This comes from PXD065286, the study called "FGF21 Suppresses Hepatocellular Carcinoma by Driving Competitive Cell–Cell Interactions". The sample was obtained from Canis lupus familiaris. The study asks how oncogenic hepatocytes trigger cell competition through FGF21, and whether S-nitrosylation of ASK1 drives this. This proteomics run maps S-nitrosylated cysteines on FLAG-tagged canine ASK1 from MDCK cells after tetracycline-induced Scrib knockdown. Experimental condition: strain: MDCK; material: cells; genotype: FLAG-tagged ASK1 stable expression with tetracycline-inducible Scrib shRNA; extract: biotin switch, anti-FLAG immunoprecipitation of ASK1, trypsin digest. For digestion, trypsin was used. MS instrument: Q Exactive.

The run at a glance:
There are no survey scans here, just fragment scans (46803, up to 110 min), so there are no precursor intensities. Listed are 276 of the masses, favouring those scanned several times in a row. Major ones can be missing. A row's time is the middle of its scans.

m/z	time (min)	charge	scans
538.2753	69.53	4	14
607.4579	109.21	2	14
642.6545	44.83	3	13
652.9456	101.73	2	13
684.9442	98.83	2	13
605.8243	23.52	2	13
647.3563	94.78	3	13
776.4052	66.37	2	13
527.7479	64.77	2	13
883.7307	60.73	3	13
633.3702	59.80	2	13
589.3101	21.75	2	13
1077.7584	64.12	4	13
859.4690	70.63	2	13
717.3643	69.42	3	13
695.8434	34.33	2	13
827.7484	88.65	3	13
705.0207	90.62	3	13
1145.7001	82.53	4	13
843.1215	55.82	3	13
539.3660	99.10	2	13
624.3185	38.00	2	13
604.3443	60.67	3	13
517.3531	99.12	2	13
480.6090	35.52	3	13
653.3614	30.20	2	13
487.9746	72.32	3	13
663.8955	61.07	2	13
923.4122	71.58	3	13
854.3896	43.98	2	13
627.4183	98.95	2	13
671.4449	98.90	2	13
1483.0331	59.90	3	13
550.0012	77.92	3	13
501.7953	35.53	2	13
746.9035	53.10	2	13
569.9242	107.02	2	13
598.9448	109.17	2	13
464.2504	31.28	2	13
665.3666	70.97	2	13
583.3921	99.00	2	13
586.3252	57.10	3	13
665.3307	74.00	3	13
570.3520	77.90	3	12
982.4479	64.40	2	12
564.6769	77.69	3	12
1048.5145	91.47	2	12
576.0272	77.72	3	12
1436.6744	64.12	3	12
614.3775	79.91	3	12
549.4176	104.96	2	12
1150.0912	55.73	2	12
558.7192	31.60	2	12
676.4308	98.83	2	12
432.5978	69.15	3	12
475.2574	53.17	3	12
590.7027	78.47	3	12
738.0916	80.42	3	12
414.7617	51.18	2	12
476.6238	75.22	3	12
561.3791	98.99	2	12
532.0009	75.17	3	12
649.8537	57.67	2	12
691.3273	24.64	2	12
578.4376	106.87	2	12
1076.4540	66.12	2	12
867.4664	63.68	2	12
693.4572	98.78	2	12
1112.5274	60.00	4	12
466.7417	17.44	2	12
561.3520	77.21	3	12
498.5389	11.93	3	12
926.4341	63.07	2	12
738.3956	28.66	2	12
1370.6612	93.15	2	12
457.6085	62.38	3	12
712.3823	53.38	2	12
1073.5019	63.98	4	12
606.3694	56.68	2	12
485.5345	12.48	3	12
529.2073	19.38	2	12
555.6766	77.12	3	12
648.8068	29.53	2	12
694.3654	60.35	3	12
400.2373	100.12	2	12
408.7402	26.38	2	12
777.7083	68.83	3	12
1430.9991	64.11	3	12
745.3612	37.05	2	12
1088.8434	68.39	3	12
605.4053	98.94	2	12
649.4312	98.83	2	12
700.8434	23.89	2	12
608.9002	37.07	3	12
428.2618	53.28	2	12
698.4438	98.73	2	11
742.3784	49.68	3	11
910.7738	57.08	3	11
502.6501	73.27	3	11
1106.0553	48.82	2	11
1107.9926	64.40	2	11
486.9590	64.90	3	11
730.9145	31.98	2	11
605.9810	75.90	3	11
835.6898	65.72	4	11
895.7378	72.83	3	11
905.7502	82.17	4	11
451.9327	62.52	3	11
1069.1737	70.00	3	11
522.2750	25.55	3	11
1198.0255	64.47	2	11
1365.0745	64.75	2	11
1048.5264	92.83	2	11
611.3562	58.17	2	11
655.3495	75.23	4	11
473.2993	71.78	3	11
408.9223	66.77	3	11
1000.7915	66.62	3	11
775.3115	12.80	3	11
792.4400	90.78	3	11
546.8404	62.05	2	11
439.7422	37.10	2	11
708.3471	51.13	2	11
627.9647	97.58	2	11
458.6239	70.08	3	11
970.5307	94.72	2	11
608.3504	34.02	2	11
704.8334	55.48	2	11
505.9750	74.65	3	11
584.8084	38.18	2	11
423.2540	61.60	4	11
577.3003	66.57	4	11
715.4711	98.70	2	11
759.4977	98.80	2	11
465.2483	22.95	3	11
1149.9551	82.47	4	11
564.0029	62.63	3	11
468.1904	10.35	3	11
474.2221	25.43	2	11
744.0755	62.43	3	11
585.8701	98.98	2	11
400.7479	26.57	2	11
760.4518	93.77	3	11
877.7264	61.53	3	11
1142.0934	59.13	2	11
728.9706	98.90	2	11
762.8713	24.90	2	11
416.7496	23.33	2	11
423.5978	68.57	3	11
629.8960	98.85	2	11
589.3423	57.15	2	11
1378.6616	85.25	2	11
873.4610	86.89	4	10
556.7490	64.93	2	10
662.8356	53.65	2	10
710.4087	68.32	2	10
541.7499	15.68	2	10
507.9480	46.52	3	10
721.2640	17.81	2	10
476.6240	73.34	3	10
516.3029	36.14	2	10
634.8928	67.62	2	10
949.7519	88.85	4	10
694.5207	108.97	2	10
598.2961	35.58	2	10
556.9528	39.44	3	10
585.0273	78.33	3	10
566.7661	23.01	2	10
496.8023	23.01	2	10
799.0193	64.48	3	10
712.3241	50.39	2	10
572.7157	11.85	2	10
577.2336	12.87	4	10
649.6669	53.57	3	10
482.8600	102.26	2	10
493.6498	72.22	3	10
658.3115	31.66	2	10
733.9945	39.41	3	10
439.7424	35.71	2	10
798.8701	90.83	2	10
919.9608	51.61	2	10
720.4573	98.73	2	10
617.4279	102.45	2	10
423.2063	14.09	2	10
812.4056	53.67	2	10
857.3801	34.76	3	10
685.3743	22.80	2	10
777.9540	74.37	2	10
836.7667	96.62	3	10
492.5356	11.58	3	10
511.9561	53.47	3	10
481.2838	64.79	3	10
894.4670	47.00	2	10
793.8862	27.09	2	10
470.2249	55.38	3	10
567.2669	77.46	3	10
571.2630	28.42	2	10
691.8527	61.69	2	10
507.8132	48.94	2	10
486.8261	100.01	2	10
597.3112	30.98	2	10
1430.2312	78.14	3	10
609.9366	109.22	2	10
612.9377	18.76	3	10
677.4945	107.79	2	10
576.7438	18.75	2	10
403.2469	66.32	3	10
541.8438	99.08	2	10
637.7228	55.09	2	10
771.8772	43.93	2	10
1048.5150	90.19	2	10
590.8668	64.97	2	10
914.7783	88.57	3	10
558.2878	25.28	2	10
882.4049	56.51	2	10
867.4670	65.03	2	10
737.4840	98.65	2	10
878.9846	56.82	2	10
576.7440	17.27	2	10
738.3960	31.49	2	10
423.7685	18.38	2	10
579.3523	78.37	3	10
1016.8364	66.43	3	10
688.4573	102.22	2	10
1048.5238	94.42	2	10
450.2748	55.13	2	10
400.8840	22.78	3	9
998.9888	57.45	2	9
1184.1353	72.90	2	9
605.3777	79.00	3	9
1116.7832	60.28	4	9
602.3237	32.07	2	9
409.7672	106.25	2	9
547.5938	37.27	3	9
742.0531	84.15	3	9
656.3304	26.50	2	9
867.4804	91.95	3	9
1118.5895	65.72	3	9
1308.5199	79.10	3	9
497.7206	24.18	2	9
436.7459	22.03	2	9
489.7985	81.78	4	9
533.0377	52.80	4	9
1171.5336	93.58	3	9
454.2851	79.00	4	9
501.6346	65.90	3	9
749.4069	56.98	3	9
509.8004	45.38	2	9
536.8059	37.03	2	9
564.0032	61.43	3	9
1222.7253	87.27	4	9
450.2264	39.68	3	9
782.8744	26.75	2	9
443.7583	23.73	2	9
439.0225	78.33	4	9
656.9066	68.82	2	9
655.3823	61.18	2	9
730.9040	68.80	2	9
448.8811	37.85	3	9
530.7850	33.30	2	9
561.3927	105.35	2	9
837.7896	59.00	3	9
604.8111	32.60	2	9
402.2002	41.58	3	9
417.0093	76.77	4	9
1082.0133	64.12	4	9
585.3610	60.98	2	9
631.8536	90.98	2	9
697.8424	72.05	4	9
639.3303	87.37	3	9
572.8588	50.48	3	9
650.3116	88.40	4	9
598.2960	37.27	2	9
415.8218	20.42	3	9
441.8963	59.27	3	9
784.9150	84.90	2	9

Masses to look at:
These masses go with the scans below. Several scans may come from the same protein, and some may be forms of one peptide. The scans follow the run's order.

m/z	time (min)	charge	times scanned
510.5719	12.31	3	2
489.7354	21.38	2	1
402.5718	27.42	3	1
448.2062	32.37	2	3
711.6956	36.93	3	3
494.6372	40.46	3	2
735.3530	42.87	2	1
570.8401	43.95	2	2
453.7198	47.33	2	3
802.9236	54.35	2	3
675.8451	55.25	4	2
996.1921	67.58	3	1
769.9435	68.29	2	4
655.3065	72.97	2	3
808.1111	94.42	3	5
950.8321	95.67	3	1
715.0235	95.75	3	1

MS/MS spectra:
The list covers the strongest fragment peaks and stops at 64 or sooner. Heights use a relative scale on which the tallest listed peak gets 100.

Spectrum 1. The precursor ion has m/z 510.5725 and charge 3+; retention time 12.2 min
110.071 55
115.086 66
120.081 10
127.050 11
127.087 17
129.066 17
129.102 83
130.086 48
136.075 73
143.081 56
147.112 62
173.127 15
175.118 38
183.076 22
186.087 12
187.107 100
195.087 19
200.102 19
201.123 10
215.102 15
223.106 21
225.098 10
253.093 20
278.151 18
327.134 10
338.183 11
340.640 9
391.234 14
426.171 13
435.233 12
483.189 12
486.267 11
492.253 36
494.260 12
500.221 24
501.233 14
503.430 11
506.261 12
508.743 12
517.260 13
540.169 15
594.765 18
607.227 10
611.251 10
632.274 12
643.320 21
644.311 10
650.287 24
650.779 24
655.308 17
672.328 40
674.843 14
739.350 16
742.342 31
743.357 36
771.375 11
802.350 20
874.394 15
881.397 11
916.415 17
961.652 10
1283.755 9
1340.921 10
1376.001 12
Peak labels:
147.11 y1
278.15 y2
391.23 y3
506.26 y4
643.32 y5
771.38 y6
508.74 y9 2+
594.77 y11 2+
143.08 b2
129.10 y1-H2O
130.09 y1-NH3
650.29 y12-NH3 2+
115.09 a2
110.07 imm. H
Sequence: AAAQGDGSTQHDLMK (prob. 99%)
Protein: Fatty acid synthase (A0A8C0RN63)

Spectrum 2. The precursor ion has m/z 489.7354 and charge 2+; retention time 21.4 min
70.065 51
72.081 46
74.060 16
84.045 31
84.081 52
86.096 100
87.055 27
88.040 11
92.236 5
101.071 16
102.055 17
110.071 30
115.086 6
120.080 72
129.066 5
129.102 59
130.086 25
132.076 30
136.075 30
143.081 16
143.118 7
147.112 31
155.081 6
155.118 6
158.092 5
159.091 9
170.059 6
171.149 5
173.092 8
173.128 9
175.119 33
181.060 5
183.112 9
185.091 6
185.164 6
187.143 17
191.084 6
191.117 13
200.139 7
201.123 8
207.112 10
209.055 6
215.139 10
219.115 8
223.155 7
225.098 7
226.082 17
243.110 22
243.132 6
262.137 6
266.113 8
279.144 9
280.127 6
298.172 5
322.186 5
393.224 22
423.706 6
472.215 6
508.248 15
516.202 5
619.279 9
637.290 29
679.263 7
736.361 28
Peak labels:
175.12 y1
322.19 y2
393.22 y3
508.25 y4
637.29 y5
736.36 y6
243.11 b2
158.09 y1-NH3
619.28 y5-H2O
423.71 y7-H2O 2+
225.10 b2-H2O
226.08 b2-NH3
87.06 a1
72.08 imm. V
84.05 imm. E-H2O
88.04 imm. D
101.07 imm. Q
102.06 imm. E
120.08 imm. F
Sequence: NQVEDAFR (prob. 99%)
Protein: Fatty acid synthase (A0A8C0RN63)

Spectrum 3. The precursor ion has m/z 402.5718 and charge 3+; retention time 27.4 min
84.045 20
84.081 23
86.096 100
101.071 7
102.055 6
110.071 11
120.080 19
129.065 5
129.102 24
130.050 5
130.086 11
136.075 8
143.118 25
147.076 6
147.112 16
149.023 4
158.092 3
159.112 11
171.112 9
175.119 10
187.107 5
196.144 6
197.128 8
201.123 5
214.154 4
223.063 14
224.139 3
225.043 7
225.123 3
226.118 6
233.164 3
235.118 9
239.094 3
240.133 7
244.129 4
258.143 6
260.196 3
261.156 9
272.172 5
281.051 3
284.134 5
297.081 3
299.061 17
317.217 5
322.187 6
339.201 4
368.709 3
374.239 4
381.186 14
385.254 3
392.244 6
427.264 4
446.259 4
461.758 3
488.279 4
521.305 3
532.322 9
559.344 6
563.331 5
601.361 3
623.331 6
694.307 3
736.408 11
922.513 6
Peak labels:
147.08 y1
284.13 y2
381.19 y3
623.33 y5
736.41 y6
368.71 y6 2+
922.51 y8
461.76 y8 2+
171.11 b2
129.07 y1-H2O
130.05 y1-NH3
521.31 b10-H2O 2+
143.12 a2
240.13 int GIS-H2O
258.14 int GIS
84.05 imm. Q-NH3
84.08 imm. K-NH3
86.10 imm. L/I
101.07 imm. Q
110.07 imm. H
Sequence: LGISVLNKPHQ (prob. 99%)
Protein: Transmembrane protein 14C (LOC478720, A0A8C0YZQ5)

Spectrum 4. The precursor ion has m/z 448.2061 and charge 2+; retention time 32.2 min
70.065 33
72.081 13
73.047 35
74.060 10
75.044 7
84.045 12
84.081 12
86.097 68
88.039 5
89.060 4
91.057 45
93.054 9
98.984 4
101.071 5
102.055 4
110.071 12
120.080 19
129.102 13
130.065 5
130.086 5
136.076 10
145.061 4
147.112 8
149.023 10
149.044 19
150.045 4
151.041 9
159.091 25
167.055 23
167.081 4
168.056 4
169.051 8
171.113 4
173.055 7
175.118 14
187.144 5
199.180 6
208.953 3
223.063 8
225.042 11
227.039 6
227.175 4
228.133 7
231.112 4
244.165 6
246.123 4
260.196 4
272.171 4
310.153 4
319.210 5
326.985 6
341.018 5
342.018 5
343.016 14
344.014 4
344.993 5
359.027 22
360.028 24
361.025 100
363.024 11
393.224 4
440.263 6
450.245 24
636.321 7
Peak labels:
175.12 y1
393.22 y3
450.25 y4
636.32 y5
173.06 b2
310.15 y5-NH3 2+
88.04 a1
145.06 a2
120.08 imm. F
159.09 imm. W
Sequence: DGSWGAFR (prob. 90%)
Protein: Fatty acid synthase (A0A8C0RN63)

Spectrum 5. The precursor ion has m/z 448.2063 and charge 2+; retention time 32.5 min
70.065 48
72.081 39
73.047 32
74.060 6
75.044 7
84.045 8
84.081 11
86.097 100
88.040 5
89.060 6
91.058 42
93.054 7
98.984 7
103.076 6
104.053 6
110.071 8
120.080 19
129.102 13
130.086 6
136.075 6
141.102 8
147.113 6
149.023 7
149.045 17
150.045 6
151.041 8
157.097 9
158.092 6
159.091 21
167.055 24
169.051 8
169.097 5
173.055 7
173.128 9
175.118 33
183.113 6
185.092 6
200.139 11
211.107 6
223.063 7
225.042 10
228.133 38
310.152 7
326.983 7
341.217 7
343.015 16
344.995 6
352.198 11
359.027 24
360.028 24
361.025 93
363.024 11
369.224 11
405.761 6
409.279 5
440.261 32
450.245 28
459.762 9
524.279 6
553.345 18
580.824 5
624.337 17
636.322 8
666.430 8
Same precursor as scan 4 and at about the same time. Shared peaks include scan 4's b2, y1, y4 and y5.
Peak labels:
175.12 y1
450.25 y4
636.32 y5
173.06 b2
158.09 y1-NH3
310.15 y5-NH3 2+
88.04 a1
120.08 imm. F
159.09 imm. W
Sequence: DGSWGAFR (prob. 90%)
Protein: Fatty acid synthase (A0A8C0RN63)

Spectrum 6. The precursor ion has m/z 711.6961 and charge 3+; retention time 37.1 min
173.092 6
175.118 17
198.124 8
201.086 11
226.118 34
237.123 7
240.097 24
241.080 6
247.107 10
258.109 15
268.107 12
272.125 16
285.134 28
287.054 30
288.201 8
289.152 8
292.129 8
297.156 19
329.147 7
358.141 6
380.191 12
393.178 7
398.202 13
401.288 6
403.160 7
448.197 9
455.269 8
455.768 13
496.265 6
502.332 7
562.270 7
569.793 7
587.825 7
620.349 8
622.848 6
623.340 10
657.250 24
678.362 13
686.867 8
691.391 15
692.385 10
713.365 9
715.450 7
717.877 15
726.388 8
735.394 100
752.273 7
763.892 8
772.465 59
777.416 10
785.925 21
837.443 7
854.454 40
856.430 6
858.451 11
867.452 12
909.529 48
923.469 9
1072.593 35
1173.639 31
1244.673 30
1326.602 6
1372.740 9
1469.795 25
Peak labels:
175.12 y1
288.20 y2
401.29 y3
502.33 y4
715.45 y6
772.47 y7
909.53 y8
455.27 y8 2+
1072.59 y9
1173.64 y10
1244.67 y11
622.85 y11 2+
1372.74 y12
686.87 y12 2+
1469.80 y13
735.39 y13 2+
785.93 y14 2+
867.45 y15 2+
272.13 b3
678.36 y12-NH3 2+
726.39 y13-H2O 2+
777.42 y14-NH3 2+
858.45 y15-H2O 2+
173.09 int AT
198.12 int PQ-CO
201.09 int AE
226.12 int PQ
240.10 int EQ-H2O
258.11 int EQ
292.13 int QY
297.16 int PQA
329.15 int AEQ
393.18 int QYT
398.20 int TPQA
Sequence: AAEQYTPQATYHGNVTLLR (prob. 99%)
Protein: Fatty acid synthase (A0A8C0RN63)

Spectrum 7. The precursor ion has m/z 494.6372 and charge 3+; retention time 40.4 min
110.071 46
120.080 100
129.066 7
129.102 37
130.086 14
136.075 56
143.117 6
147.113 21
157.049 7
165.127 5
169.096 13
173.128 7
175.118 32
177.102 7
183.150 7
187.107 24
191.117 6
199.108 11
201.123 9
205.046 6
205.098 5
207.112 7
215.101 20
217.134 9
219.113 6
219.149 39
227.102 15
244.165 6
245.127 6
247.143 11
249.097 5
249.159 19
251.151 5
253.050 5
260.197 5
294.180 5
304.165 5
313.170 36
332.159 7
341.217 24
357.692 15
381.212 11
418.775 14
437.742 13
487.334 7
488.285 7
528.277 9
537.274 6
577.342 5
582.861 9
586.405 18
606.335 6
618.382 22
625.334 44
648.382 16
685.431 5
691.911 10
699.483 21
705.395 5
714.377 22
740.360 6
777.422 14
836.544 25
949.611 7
Peak labels:
175.12 y1
487.33 y4
586.41 y5
699.48 y6
836.54 y7
418.78 y7 2+
582.86 y11 2+
618.38 y12 2+
691.91 y13 2+
247.14 b2
219.15 a2
110.07 imm. H
120.08 imm. F
Sequence: VFAGASLHLVALKR (prob. 99%)
Protein: Fatty acid synthase (A0A8C0RN63)

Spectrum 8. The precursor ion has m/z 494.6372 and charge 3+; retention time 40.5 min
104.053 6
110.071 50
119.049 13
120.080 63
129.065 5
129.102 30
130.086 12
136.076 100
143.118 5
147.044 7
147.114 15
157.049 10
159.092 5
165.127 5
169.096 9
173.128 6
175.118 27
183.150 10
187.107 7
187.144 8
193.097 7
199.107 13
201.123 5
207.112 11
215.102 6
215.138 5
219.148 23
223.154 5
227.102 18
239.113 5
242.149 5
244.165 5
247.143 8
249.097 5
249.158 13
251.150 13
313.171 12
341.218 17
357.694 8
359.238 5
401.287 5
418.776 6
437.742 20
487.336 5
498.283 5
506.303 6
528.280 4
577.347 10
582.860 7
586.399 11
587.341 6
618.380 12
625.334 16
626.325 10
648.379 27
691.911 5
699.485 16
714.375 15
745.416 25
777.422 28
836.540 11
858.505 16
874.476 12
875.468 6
The same precursor as scan 7 and at about the same time. The peaks in common include scan 7's y4, y5, y6, y7, y7 2+, y11 2+, y12 2+ and y13 2+.
Peak labels:
175.12 y1
487.34 y4
586.40 y5
699.49 y6
836.54 y7
418.78 y7 2+
582.86 y11 2+
618.38 y12 2+
691.91 y13 2+
247.14 b2
498.28 b10 2+
219.15 a2
110.07 imm. H
120.08 imm. F
Sequence: VFAGASLHLVALKR (prob. 99%)
Protein: Fatty acid synthase (A0A8C0RN63)

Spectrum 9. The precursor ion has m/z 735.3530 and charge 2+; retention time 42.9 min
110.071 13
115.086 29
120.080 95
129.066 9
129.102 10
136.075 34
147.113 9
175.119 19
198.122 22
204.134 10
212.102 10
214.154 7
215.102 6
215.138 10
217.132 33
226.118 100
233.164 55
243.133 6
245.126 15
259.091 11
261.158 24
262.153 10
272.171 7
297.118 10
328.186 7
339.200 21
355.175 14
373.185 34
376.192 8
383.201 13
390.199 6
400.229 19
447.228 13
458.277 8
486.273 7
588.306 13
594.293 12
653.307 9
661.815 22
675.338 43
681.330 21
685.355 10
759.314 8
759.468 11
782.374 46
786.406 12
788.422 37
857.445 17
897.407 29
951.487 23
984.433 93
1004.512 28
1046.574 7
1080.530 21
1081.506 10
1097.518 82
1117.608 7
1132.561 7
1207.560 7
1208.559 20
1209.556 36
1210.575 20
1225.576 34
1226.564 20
Peak labels:
175.12 y1
262.15 y2
376.19 y3
447.23 y4
594.29 y5
681.33 y6
782.37 y7
897.41 y8
984.43 y9
1097.52 y10
1225.58 y11
661.82 y12 2+
245.13 b2
373.19 b3
486.27 b4
1208.56 b11
1207.56 y11-H2O
653.31 y12-NH3 2+
355.18 b3-H2O
217.13 a2
458.28 a4
198.12 int PQ-CO
226.12 int PQ
339.20 int PQL
120.08 imm. F
Sequence: FPQLSDTSFANSR (prob. 99%)
Protein: Fatty acid synthase (A0A8C0RN63)

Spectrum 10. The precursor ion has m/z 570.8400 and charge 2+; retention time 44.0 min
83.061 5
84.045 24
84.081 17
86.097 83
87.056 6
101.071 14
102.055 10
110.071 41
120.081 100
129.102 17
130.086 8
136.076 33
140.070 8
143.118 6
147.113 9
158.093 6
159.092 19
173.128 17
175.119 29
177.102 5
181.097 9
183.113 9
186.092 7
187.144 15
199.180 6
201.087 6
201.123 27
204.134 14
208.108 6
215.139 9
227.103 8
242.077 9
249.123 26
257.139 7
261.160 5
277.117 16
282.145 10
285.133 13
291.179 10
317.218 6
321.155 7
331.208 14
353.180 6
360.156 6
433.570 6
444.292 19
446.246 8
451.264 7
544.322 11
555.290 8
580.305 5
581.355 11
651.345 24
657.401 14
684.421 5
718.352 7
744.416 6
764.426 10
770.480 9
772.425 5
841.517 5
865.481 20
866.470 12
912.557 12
Peak labels:
175.12 y1
544.32 y5
657.40 y6
770.48 y7
841.52 y8
912.56 y9
158.09 y1-NH3
282.15 b3-H2O
353.18 b4-H2O
102.06 a1
201.12 a2
84.05 imm. E-H2O
86.10 imm. L/I
101.07 imm. Q
Sequence: EVAALLQAGIR (prob. 99%)
Protein: Fatty acid synthase (A0A8C0RN63)

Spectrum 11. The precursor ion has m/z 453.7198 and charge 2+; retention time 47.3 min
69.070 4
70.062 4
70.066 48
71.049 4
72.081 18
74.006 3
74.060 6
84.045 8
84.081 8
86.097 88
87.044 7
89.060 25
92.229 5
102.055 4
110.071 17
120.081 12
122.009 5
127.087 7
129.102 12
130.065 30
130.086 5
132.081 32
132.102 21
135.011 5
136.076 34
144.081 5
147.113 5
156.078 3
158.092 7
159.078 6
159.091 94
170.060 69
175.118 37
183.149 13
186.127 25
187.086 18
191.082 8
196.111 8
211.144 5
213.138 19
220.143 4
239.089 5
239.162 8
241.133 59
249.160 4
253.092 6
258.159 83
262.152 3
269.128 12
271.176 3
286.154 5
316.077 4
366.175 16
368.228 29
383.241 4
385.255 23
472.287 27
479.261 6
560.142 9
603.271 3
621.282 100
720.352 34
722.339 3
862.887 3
Peak labels:
175.12 y1
385.26 y3
472.29 y4
621.28 y5
720.35 y6
286.15 b2
158.09 y1-NH3
271.18 y2-NH3
368.23 y3-NH3
603.27 y5-H2O
258.16 a2
183.15 int PL-CO
211.14 int PL
70.07 imm. P
72.08 imm. V
86.10 imm. L/I
159.09 imm. W
Sequence: WVC[+45.9877]SPLR (prob. 90%)
Protein: Fatty acid synthase (A0A8C0RN63)

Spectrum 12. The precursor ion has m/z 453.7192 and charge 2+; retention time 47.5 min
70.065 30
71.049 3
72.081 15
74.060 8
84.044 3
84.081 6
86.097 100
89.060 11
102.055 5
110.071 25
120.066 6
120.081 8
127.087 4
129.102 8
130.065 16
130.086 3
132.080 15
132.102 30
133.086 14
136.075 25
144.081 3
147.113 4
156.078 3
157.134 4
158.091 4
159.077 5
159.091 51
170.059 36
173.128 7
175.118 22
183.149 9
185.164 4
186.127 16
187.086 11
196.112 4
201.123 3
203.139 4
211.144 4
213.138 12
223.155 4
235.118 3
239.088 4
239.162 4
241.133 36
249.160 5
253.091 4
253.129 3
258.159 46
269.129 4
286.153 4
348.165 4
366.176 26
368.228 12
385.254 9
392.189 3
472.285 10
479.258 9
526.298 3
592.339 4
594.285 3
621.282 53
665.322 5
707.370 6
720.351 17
Same precursor as scan 11 and at about the same time. The peaks in common include that scan's b2, y1, y3, y4, y5 and y6.
Peak labels:
175.12 y1
385.25 y3
472.29 y4
621.28 y5
720.35 y6
286.15 b2
158.09 y1-NH3
368.23 y3-NH3
258.16 a2
183.15 int PL-CO
211.14 int PL
70.07 imm. P
72.08 imm. V
86.10 imm. L/I
159.09 imm. W
Sequence: WVC[+45.9877]SPLR (prob. 90%)
Protein: Fatty acid synthase (A0A8C0RN63)

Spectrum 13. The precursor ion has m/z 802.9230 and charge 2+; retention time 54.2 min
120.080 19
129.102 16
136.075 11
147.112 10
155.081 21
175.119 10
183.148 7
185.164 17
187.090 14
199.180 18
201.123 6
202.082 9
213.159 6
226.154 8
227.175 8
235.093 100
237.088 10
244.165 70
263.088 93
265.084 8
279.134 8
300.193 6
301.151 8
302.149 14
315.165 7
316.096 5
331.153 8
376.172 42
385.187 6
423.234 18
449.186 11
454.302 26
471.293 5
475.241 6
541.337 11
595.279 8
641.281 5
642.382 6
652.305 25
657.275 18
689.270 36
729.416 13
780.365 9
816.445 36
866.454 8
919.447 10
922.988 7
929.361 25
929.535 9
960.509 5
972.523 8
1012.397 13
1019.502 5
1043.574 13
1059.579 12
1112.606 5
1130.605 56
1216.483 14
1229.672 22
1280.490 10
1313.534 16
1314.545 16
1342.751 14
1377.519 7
Peak labels:
147.11 y1
244.17 y2
454.30 y4
541.34 y5
642.38 y6
729.42 y7
816.45 y8
929.54 y9
1043.57 y10
1130.61 y11
1229.67 y12
1342.75 y13
263.09 b2
376.17 b3
475.24 b4
129.10 y1-H2O
226.15 y2-H2O
235.09 a2
185.16 int LV-CO
199.18 int IL-CO
201.12 int LS
202.08 int SN
213.16 int LV
227.18 int IL
300.19 int LVS
301.15 int VSN
315.17 int SNL
Sequence: C[+45.9877]ILVSNLSSTSPIPK (prob. 90%)
Protein: Fatty acid synthase (A0A8C0RN63)

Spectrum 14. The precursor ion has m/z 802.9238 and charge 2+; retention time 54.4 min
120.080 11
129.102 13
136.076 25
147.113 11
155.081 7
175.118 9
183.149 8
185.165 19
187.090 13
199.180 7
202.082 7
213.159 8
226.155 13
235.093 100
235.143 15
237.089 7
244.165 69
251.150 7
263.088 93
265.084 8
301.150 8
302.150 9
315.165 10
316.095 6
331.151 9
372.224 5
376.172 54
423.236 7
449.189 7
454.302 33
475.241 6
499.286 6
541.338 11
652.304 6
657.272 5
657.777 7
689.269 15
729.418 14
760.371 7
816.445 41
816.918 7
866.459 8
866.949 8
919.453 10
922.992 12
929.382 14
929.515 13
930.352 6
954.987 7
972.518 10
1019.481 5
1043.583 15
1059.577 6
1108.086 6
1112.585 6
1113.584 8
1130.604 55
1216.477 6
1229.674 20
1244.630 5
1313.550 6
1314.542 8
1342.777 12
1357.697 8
The same precursor as scan 13 and at about the same time. The peaks in common include that scan's y2, y4, y5, y7, y8, y10, y11 and y12.
Peak labels:
147.11 y1
244.17 y2
454.30 y4
541.34 y5
729.42 y7
816.45 y8
1043.58 y10
1130.60 y11
1229.67 y12
263.09 b2
376.17 b3
475.24 b4
129.10 y1-H2O
226.16 y2-H2O
1112.59 y11-H2O
1113.58 y11-NH3
235.09 a2
185.17 int LV-CO
202.08 int SN
213.16 int LV
301.15 int VSN
315.17 int SNL
Sequence: C[+45.9877]ILVSNLSSTSPIPK (prob. 90%)
Protein: Fatty acid synthase (A0A8C0RN63)

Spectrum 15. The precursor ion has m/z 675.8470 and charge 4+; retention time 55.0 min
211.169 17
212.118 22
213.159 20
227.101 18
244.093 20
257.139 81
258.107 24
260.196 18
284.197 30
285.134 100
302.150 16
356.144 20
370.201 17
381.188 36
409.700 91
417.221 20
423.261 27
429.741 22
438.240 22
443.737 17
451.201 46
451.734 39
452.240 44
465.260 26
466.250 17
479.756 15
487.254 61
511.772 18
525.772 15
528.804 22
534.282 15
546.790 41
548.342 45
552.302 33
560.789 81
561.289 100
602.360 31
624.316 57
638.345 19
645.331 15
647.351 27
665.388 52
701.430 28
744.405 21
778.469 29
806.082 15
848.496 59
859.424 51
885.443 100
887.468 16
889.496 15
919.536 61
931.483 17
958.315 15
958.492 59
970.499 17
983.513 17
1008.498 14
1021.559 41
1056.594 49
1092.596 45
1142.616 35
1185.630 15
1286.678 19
Peak labels:
602.36 y5
701.43 y6
848.50 y7
919.54 y8
1056.59 y9
528.80 y9 2+
1185.63 y10
1286.68 y11
885.44 y15 2+
970.50 y17 2+
806.08 y21 3+
285.13 b2
624.32 b5
381.19 b6 2+
409.70 b7 2+
931.48 b8
466.25 b8 2+
257.14 a2
356.14 int PEE
487.25 int FPLE
647.35 int PLEHGL
Sequence: HFPLEHGLPEEQTEHAFVNVLTR (prob. 90%)
Protein: Fatty acid synthase (A0A8C0RN63)

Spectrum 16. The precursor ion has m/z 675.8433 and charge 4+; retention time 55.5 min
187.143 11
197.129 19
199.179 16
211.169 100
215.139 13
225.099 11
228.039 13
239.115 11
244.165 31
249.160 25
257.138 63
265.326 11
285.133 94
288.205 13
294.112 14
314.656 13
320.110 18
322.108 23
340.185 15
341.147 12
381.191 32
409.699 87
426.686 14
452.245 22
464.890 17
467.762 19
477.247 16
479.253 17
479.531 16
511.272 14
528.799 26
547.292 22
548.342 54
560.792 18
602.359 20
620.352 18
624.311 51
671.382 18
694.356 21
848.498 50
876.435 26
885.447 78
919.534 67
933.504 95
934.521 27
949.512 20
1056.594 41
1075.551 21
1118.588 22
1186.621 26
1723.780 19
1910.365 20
The same precursor as scan 15 and at about the same time. Shared peaks include that scan's b6 2+, b7 2+, y5, y7, y8, y9, y9 2+ and y15 2+.
Peak labels:
602.36 y5
848.50 y7
919.53 y8
1056.59 y9
528.80 y9 2+
885.45 y15 2+
285.13 b2
624.31 b5
381.19 b6 2+
409.70 b7 2+
876.44 y15-H2O 2+
257.14 a2
187.14 int LT-CO
197.13 int LT-H2O
215.14 int LT
340.19 int PLE
477.25 int PLEH
Sequence: HFPLEHGLPEEQTEHAFVNVLTR (prob. 90%)
Protein: Fatty acid synthase (A0A8C0RN63)

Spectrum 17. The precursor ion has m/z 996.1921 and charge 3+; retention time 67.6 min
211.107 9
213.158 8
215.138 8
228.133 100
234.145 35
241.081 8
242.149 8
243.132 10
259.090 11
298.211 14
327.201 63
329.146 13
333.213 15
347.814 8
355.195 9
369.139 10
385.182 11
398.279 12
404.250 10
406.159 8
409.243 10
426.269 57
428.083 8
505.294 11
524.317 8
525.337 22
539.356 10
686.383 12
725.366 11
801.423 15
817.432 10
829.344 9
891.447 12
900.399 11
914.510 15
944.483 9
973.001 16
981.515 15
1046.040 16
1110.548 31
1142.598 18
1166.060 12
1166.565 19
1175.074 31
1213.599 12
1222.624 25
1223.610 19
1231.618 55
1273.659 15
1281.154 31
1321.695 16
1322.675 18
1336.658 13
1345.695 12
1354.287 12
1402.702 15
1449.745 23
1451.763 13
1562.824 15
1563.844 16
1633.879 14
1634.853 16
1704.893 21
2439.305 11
Peak labels:
234.15 y2
333.21 y3
404.25 y4
505.29 y5
1222.62 y11
1321.70 y12
1449.75 y13
1562.82 y14
1633.88 y15
817.43 y15 2+
1704.89 y16
981.52 y18 2+
1046.04 y19 2+
1110.55 y20 2+
1175.07 y21 2+
1231.62 y22 2+
1281.15 y23 2+
298.21 b3
426.27 b4
525.34 b5
973.00 y18-NH3 2+
1166.06 y21-H2O 2+
1166.57 y21-NH3 2+
409.24 b4-NH3
1336.66 b12-NH3
213.16 int VL
215.14 int LE-CO
228.13 int VQ
241.08 int EE-H2O
242.15 int LQ
243.13 int LE
259.09 int EE
327.20 int VVQ
329.15 int QEA
Sequence: VVVQVLEEEQEAALQVTRPTMMTAVSK (prob. 99%)
Protein: Fatty acid synthase (A0A8C0RN63)

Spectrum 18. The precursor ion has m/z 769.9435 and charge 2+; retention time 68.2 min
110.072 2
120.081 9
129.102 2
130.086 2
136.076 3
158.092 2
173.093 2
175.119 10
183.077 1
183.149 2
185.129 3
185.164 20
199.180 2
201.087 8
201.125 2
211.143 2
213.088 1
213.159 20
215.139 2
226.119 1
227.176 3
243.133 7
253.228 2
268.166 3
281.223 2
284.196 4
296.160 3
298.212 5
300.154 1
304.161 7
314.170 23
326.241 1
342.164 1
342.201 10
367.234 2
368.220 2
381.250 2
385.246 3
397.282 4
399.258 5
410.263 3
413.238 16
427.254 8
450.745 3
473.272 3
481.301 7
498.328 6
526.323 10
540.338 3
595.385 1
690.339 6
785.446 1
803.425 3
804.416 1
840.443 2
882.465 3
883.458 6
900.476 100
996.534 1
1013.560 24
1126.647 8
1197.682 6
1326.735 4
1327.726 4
Peak labels:
175.12 y1
304.16 y2
690.34 y6
803.43 y7
900.48 y8
450.75 y8 2+
1013.56 y9
1126.65 y10
1197.68 y11
1326.74 y12
213.16 b2
342.20 b3
413.24 b4
526.32 b5
158.09 y1-NH3
882.47 y8-H2O
883.46 y8-NH3
996.53 y9-NH3
185.16 a2
385.25 a4
498.33 a5
173.09 int EA-CO
183.08 int EA-H2O
183.15 int LP-CO
185.13 int AL
199.18 int LL-CO
201.09 int EA
201.13 int SL
211.14 int LP
215.14 int LE-CO
227.18 int LL
243.13 int LE
268.17 int PLG
296.16 int LEA-H2O
298.21 int ALL
314.17 int LEA
381.25 int LPLG
427.25 int LEAL
Sequence: VLEALLPLGSLEER (prob. 99%)
Protein: Fatty acid synthase (A0A8C0RN63)

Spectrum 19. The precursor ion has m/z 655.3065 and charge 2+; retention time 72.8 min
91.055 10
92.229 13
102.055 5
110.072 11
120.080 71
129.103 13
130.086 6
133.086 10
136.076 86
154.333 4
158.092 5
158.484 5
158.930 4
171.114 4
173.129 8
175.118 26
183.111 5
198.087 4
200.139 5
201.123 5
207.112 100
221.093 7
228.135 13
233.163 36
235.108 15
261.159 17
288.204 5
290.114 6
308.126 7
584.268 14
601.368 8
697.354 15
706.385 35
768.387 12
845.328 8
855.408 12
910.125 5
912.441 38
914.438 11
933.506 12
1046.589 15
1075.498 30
Peak labels:
175.12 y1
584.27 y4
697.35 y5
768.39 y6
855.41 y7
912.44 y8
1075.50 y9
235.11 b2
158.09 y1-NH3
207.11 a2
221.09 int YG
233.16 int LF-CO
261.16 int LF
290.11 int YGS-H2O
308.13 int YGS
120.08 imm. F
136.08 imm. Y
Sequence: SFYGSALFLC[+45.9877]R (prob. 90%)
Protein: Fatty acid synthase (A0A8C0RN63)

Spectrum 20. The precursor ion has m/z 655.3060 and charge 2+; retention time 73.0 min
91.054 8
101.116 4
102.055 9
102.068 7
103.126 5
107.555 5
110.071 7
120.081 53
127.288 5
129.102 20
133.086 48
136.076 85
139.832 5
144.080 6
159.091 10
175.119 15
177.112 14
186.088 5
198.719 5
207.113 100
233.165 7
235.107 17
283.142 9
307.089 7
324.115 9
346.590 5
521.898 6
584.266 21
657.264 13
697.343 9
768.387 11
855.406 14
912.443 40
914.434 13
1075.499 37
Same precursor as scan 19 and at about the same time. Shared peaks include scan 19's b2, y1, y4, y5, y6, y7, y8 and y9.
Peak labels:
175.12 y1
324.12 y2
584.27 y4
697.34 y5
768.39 y6
855.41 y7
912.44 y8
1075.50 y9
235.11 b2
307.09 y2-NH3
207.11 a2
120.08 imm. F
136.08 imm. Y
Sequence: SFYGSALFLC[+45.9877]R (prob. 90%)
Protein: Fatty acid synthase (A0A8C0RN63)

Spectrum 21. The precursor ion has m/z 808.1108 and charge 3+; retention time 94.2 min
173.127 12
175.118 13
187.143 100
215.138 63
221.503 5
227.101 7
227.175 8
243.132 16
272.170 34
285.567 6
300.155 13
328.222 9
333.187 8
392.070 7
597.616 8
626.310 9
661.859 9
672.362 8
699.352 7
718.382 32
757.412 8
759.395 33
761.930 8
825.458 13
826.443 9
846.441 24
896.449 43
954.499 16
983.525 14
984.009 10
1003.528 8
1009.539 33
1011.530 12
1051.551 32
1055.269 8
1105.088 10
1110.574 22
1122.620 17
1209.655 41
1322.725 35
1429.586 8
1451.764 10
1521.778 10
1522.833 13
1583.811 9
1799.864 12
Peak labels:
175.12 y1
272.17 y2
672.36 y6
759.40 y7
896.45 y8
1009.54 y9
1122.62 y10
1209.66 y11
1322.73 y12
661.86 y12 2+
1522.83 y14
761.93 y14 2+
826.44 y15 2+
983.53 y19 2+
215.14 b2
328.22 b3
187.14 a2
227.10 int EP
227.18 int LL
243.13 int LE
300.16 int LEG
Sequence: TLLEGSGLESILSIIHSSLAEPR (prob. 99%)
Protein: Fatty acid synthase (A0A8C0RN63)

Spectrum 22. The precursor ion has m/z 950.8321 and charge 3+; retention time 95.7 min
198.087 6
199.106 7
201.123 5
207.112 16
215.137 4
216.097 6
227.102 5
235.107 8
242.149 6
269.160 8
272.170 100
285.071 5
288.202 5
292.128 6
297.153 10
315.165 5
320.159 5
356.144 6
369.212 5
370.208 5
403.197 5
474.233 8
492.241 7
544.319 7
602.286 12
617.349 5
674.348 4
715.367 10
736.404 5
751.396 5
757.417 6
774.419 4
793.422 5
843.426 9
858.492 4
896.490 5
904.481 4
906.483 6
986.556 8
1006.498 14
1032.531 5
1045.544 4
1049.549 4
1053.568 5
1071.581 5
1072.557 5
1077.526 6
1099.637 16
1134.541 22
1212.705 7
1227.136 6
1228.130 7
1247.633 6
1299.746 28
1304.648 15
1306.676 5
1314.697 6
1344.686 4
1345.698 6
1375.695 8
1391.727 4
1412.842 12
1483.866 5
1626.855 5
Peak labels:
272.17 y2
602.29 y5
715.37 y6
843.43 y7
1006.50 y8
1077.53 y9
1134.54 y10
1247.63 y11
1304.65 y12
1375.70 y13
216.10 b3
315.17 b4
1071.58 b12
198.09 b3-H2O
297.15 b4-H2O
736.40 b9-H2O
793.42 b10-H2O
1053.57 b12-H2O
1344.69 b15-H2O
201.12 int SL
207.11 int AY-CO
235.11 int AY
242.15 int QL
292.13 int YQ
369.21 int PSLA
492.24 int YQLS
1345.70 b15-H2O iso1
Sequence: AGSVPSLAAGLFFGSLAGLGAYQLSQDPR (prob. 90%)
Protein: Transmembrane protein 14C (LOC478720, A0A8C0YZQ5)

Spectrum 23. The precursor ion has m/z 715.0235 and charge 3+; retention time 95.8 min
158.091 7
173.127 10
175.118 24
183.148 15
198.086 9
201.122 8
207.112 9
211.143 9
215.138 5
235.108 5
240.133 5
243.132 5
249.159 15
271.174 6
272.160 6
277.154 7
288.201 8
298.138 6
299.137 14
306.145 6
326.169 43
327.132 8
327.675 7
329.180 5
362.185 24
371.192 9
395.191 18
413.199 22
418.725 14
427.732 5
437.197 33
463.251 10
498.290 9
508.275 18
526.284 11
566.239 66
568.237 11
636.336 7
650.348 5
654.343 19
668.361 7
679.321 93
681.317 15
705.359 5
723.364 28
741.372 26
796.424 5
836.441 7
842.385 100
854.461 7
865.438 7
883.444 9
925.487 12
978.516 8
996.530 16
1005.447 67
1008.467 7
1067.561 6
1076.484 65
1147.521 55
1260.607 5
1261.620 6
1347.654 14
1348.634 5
Peak labels:
175.12 y1
288.20 y2
437.20 y3
566.24 y4
679.32 y5
842.39 y6
1005.45 y7
1076.48 y8
1147.52 y9
1260.61 y10
240.13 b3
668.36 b7
883.44 b9
996.53 b10
1067.56 b11
158.09 y1-NH3
271.17 y2-NH3
650.35 b7-H2O
865.44 b9-H2O
978.52 b10-H2O
173.13 int SI-CO
183.15 int PL-CO
201.12 int SI
207.11 int AY-CO
211.14 int PL
215.14 int IE-CO
235.11 int AY
243.13 int IE
249.16 int YI-CO
272.16 int SLA
277.15 int YI
299.14 int YY-CO
306.15 int AAY
326.17 int PLD
327.13 int YY
329.18 int SIQ
413.20 int PLDS
526.28 int PLDSI
654.34 int PLDSIQ
1261.62 y10 iso1
Sequence: AAPLDSIQSLAAYYIEC[+45.9877]IR (prob. 90%)
Protein: Fatty acid synthase (A0A8C0RN63)

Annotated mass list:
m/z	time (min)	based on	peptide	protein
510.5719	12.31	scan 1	AAAQGDGSTQHDLMK	Fatty acid synthase (A0A8C0RN63)
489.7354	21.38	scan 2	NQVEDAFR	Fatty acid synthase (A0A8C0RN63)
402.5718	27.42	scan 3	LGISVLNKPHQ	Transmembrane protein 14C (A0A8C0YZQ5)
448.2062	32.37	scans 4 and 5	DGSWGAFR	Fatty acid synthase (A0A8C0RN63)
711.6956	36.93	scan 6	AAEQYTPQATYHGNVTLLR	Fatty acid synthase (A0A8C0RN63)
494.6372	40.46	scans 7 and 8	VFAGASLHLVALKR	Fatty acid synthase (A0A8C0RN63)
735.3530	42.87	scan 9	FPQLSDTSFANSR	Fatty acid synthase (A0A8C0RN63)
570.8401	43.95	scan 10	EVAALLQAGIR	Fatty acid synthase (A0A8C0RN63)
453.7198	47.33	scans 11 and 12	WVC[+45.9877]SPLR	Fatty acid synthase (A0A8C0RN63)
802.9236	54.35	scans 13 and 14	C[+45.9877]ILVSNLSSTSPIPK	Fatty acid synthase (A0A8C0RN63)
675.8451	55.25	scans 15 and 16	HFPLEHGLPEEQTEHAFVNVLTR	Fatty acid synthase (A0A8C0RN63)
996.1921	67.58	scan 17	VVVQVLEEEQEAALQVTRPTMMTAVSK	Fatty acid synthase (A0A8C0RN63)
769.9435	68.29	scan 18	VLEALLPLGSLEER	Fatty acid synthase (A0A8C0RN63)
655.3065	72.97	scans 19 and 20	SFYGSALFLC[+45.9877]R	Fatty acid synthase (A0A8C0RN63)
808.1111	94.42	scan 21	TLLEGSGLESILSIIHSSLAEPR	Fatty acid synthase (A0A8C0RN63)
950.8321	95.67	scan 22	AGSVPSLAAGLFFGSLAGLGAYQLSQDPR	Transmembrane protein 14C (A0A8C0YZQ5)
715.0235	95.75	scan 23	AAPLDSIQSLAAYYIEC[+45.9877]IR	Fatty acid synthase (A0A8C0RN63)

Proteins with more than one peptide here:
- Scans 1, 2, 4, 5, 6, 7, 8, 9, 10, 11, 12, 13, 14, 15, 16, 17, 18, 19, 20, 21 and 23: 15 peptides of Fatty acid synthase (A0A8C0RN63). These scans cover residues 1593-1617, 1683-1697, 1720-1750, 1758-1764, 1924-1936, 2021-2031, 2046-2053, 2064-2090, 2328-2342, 2489-2507, 2597-2610, 2643-2661 and 2697-2719 of its 2725 residues.
- Scans 3 and 22: 2 peptides of Transmembrane protein 14C (LOC478720, A0A8C0YZQ5). These scans cover residues 33-61 and 104-114 of its 114 residues.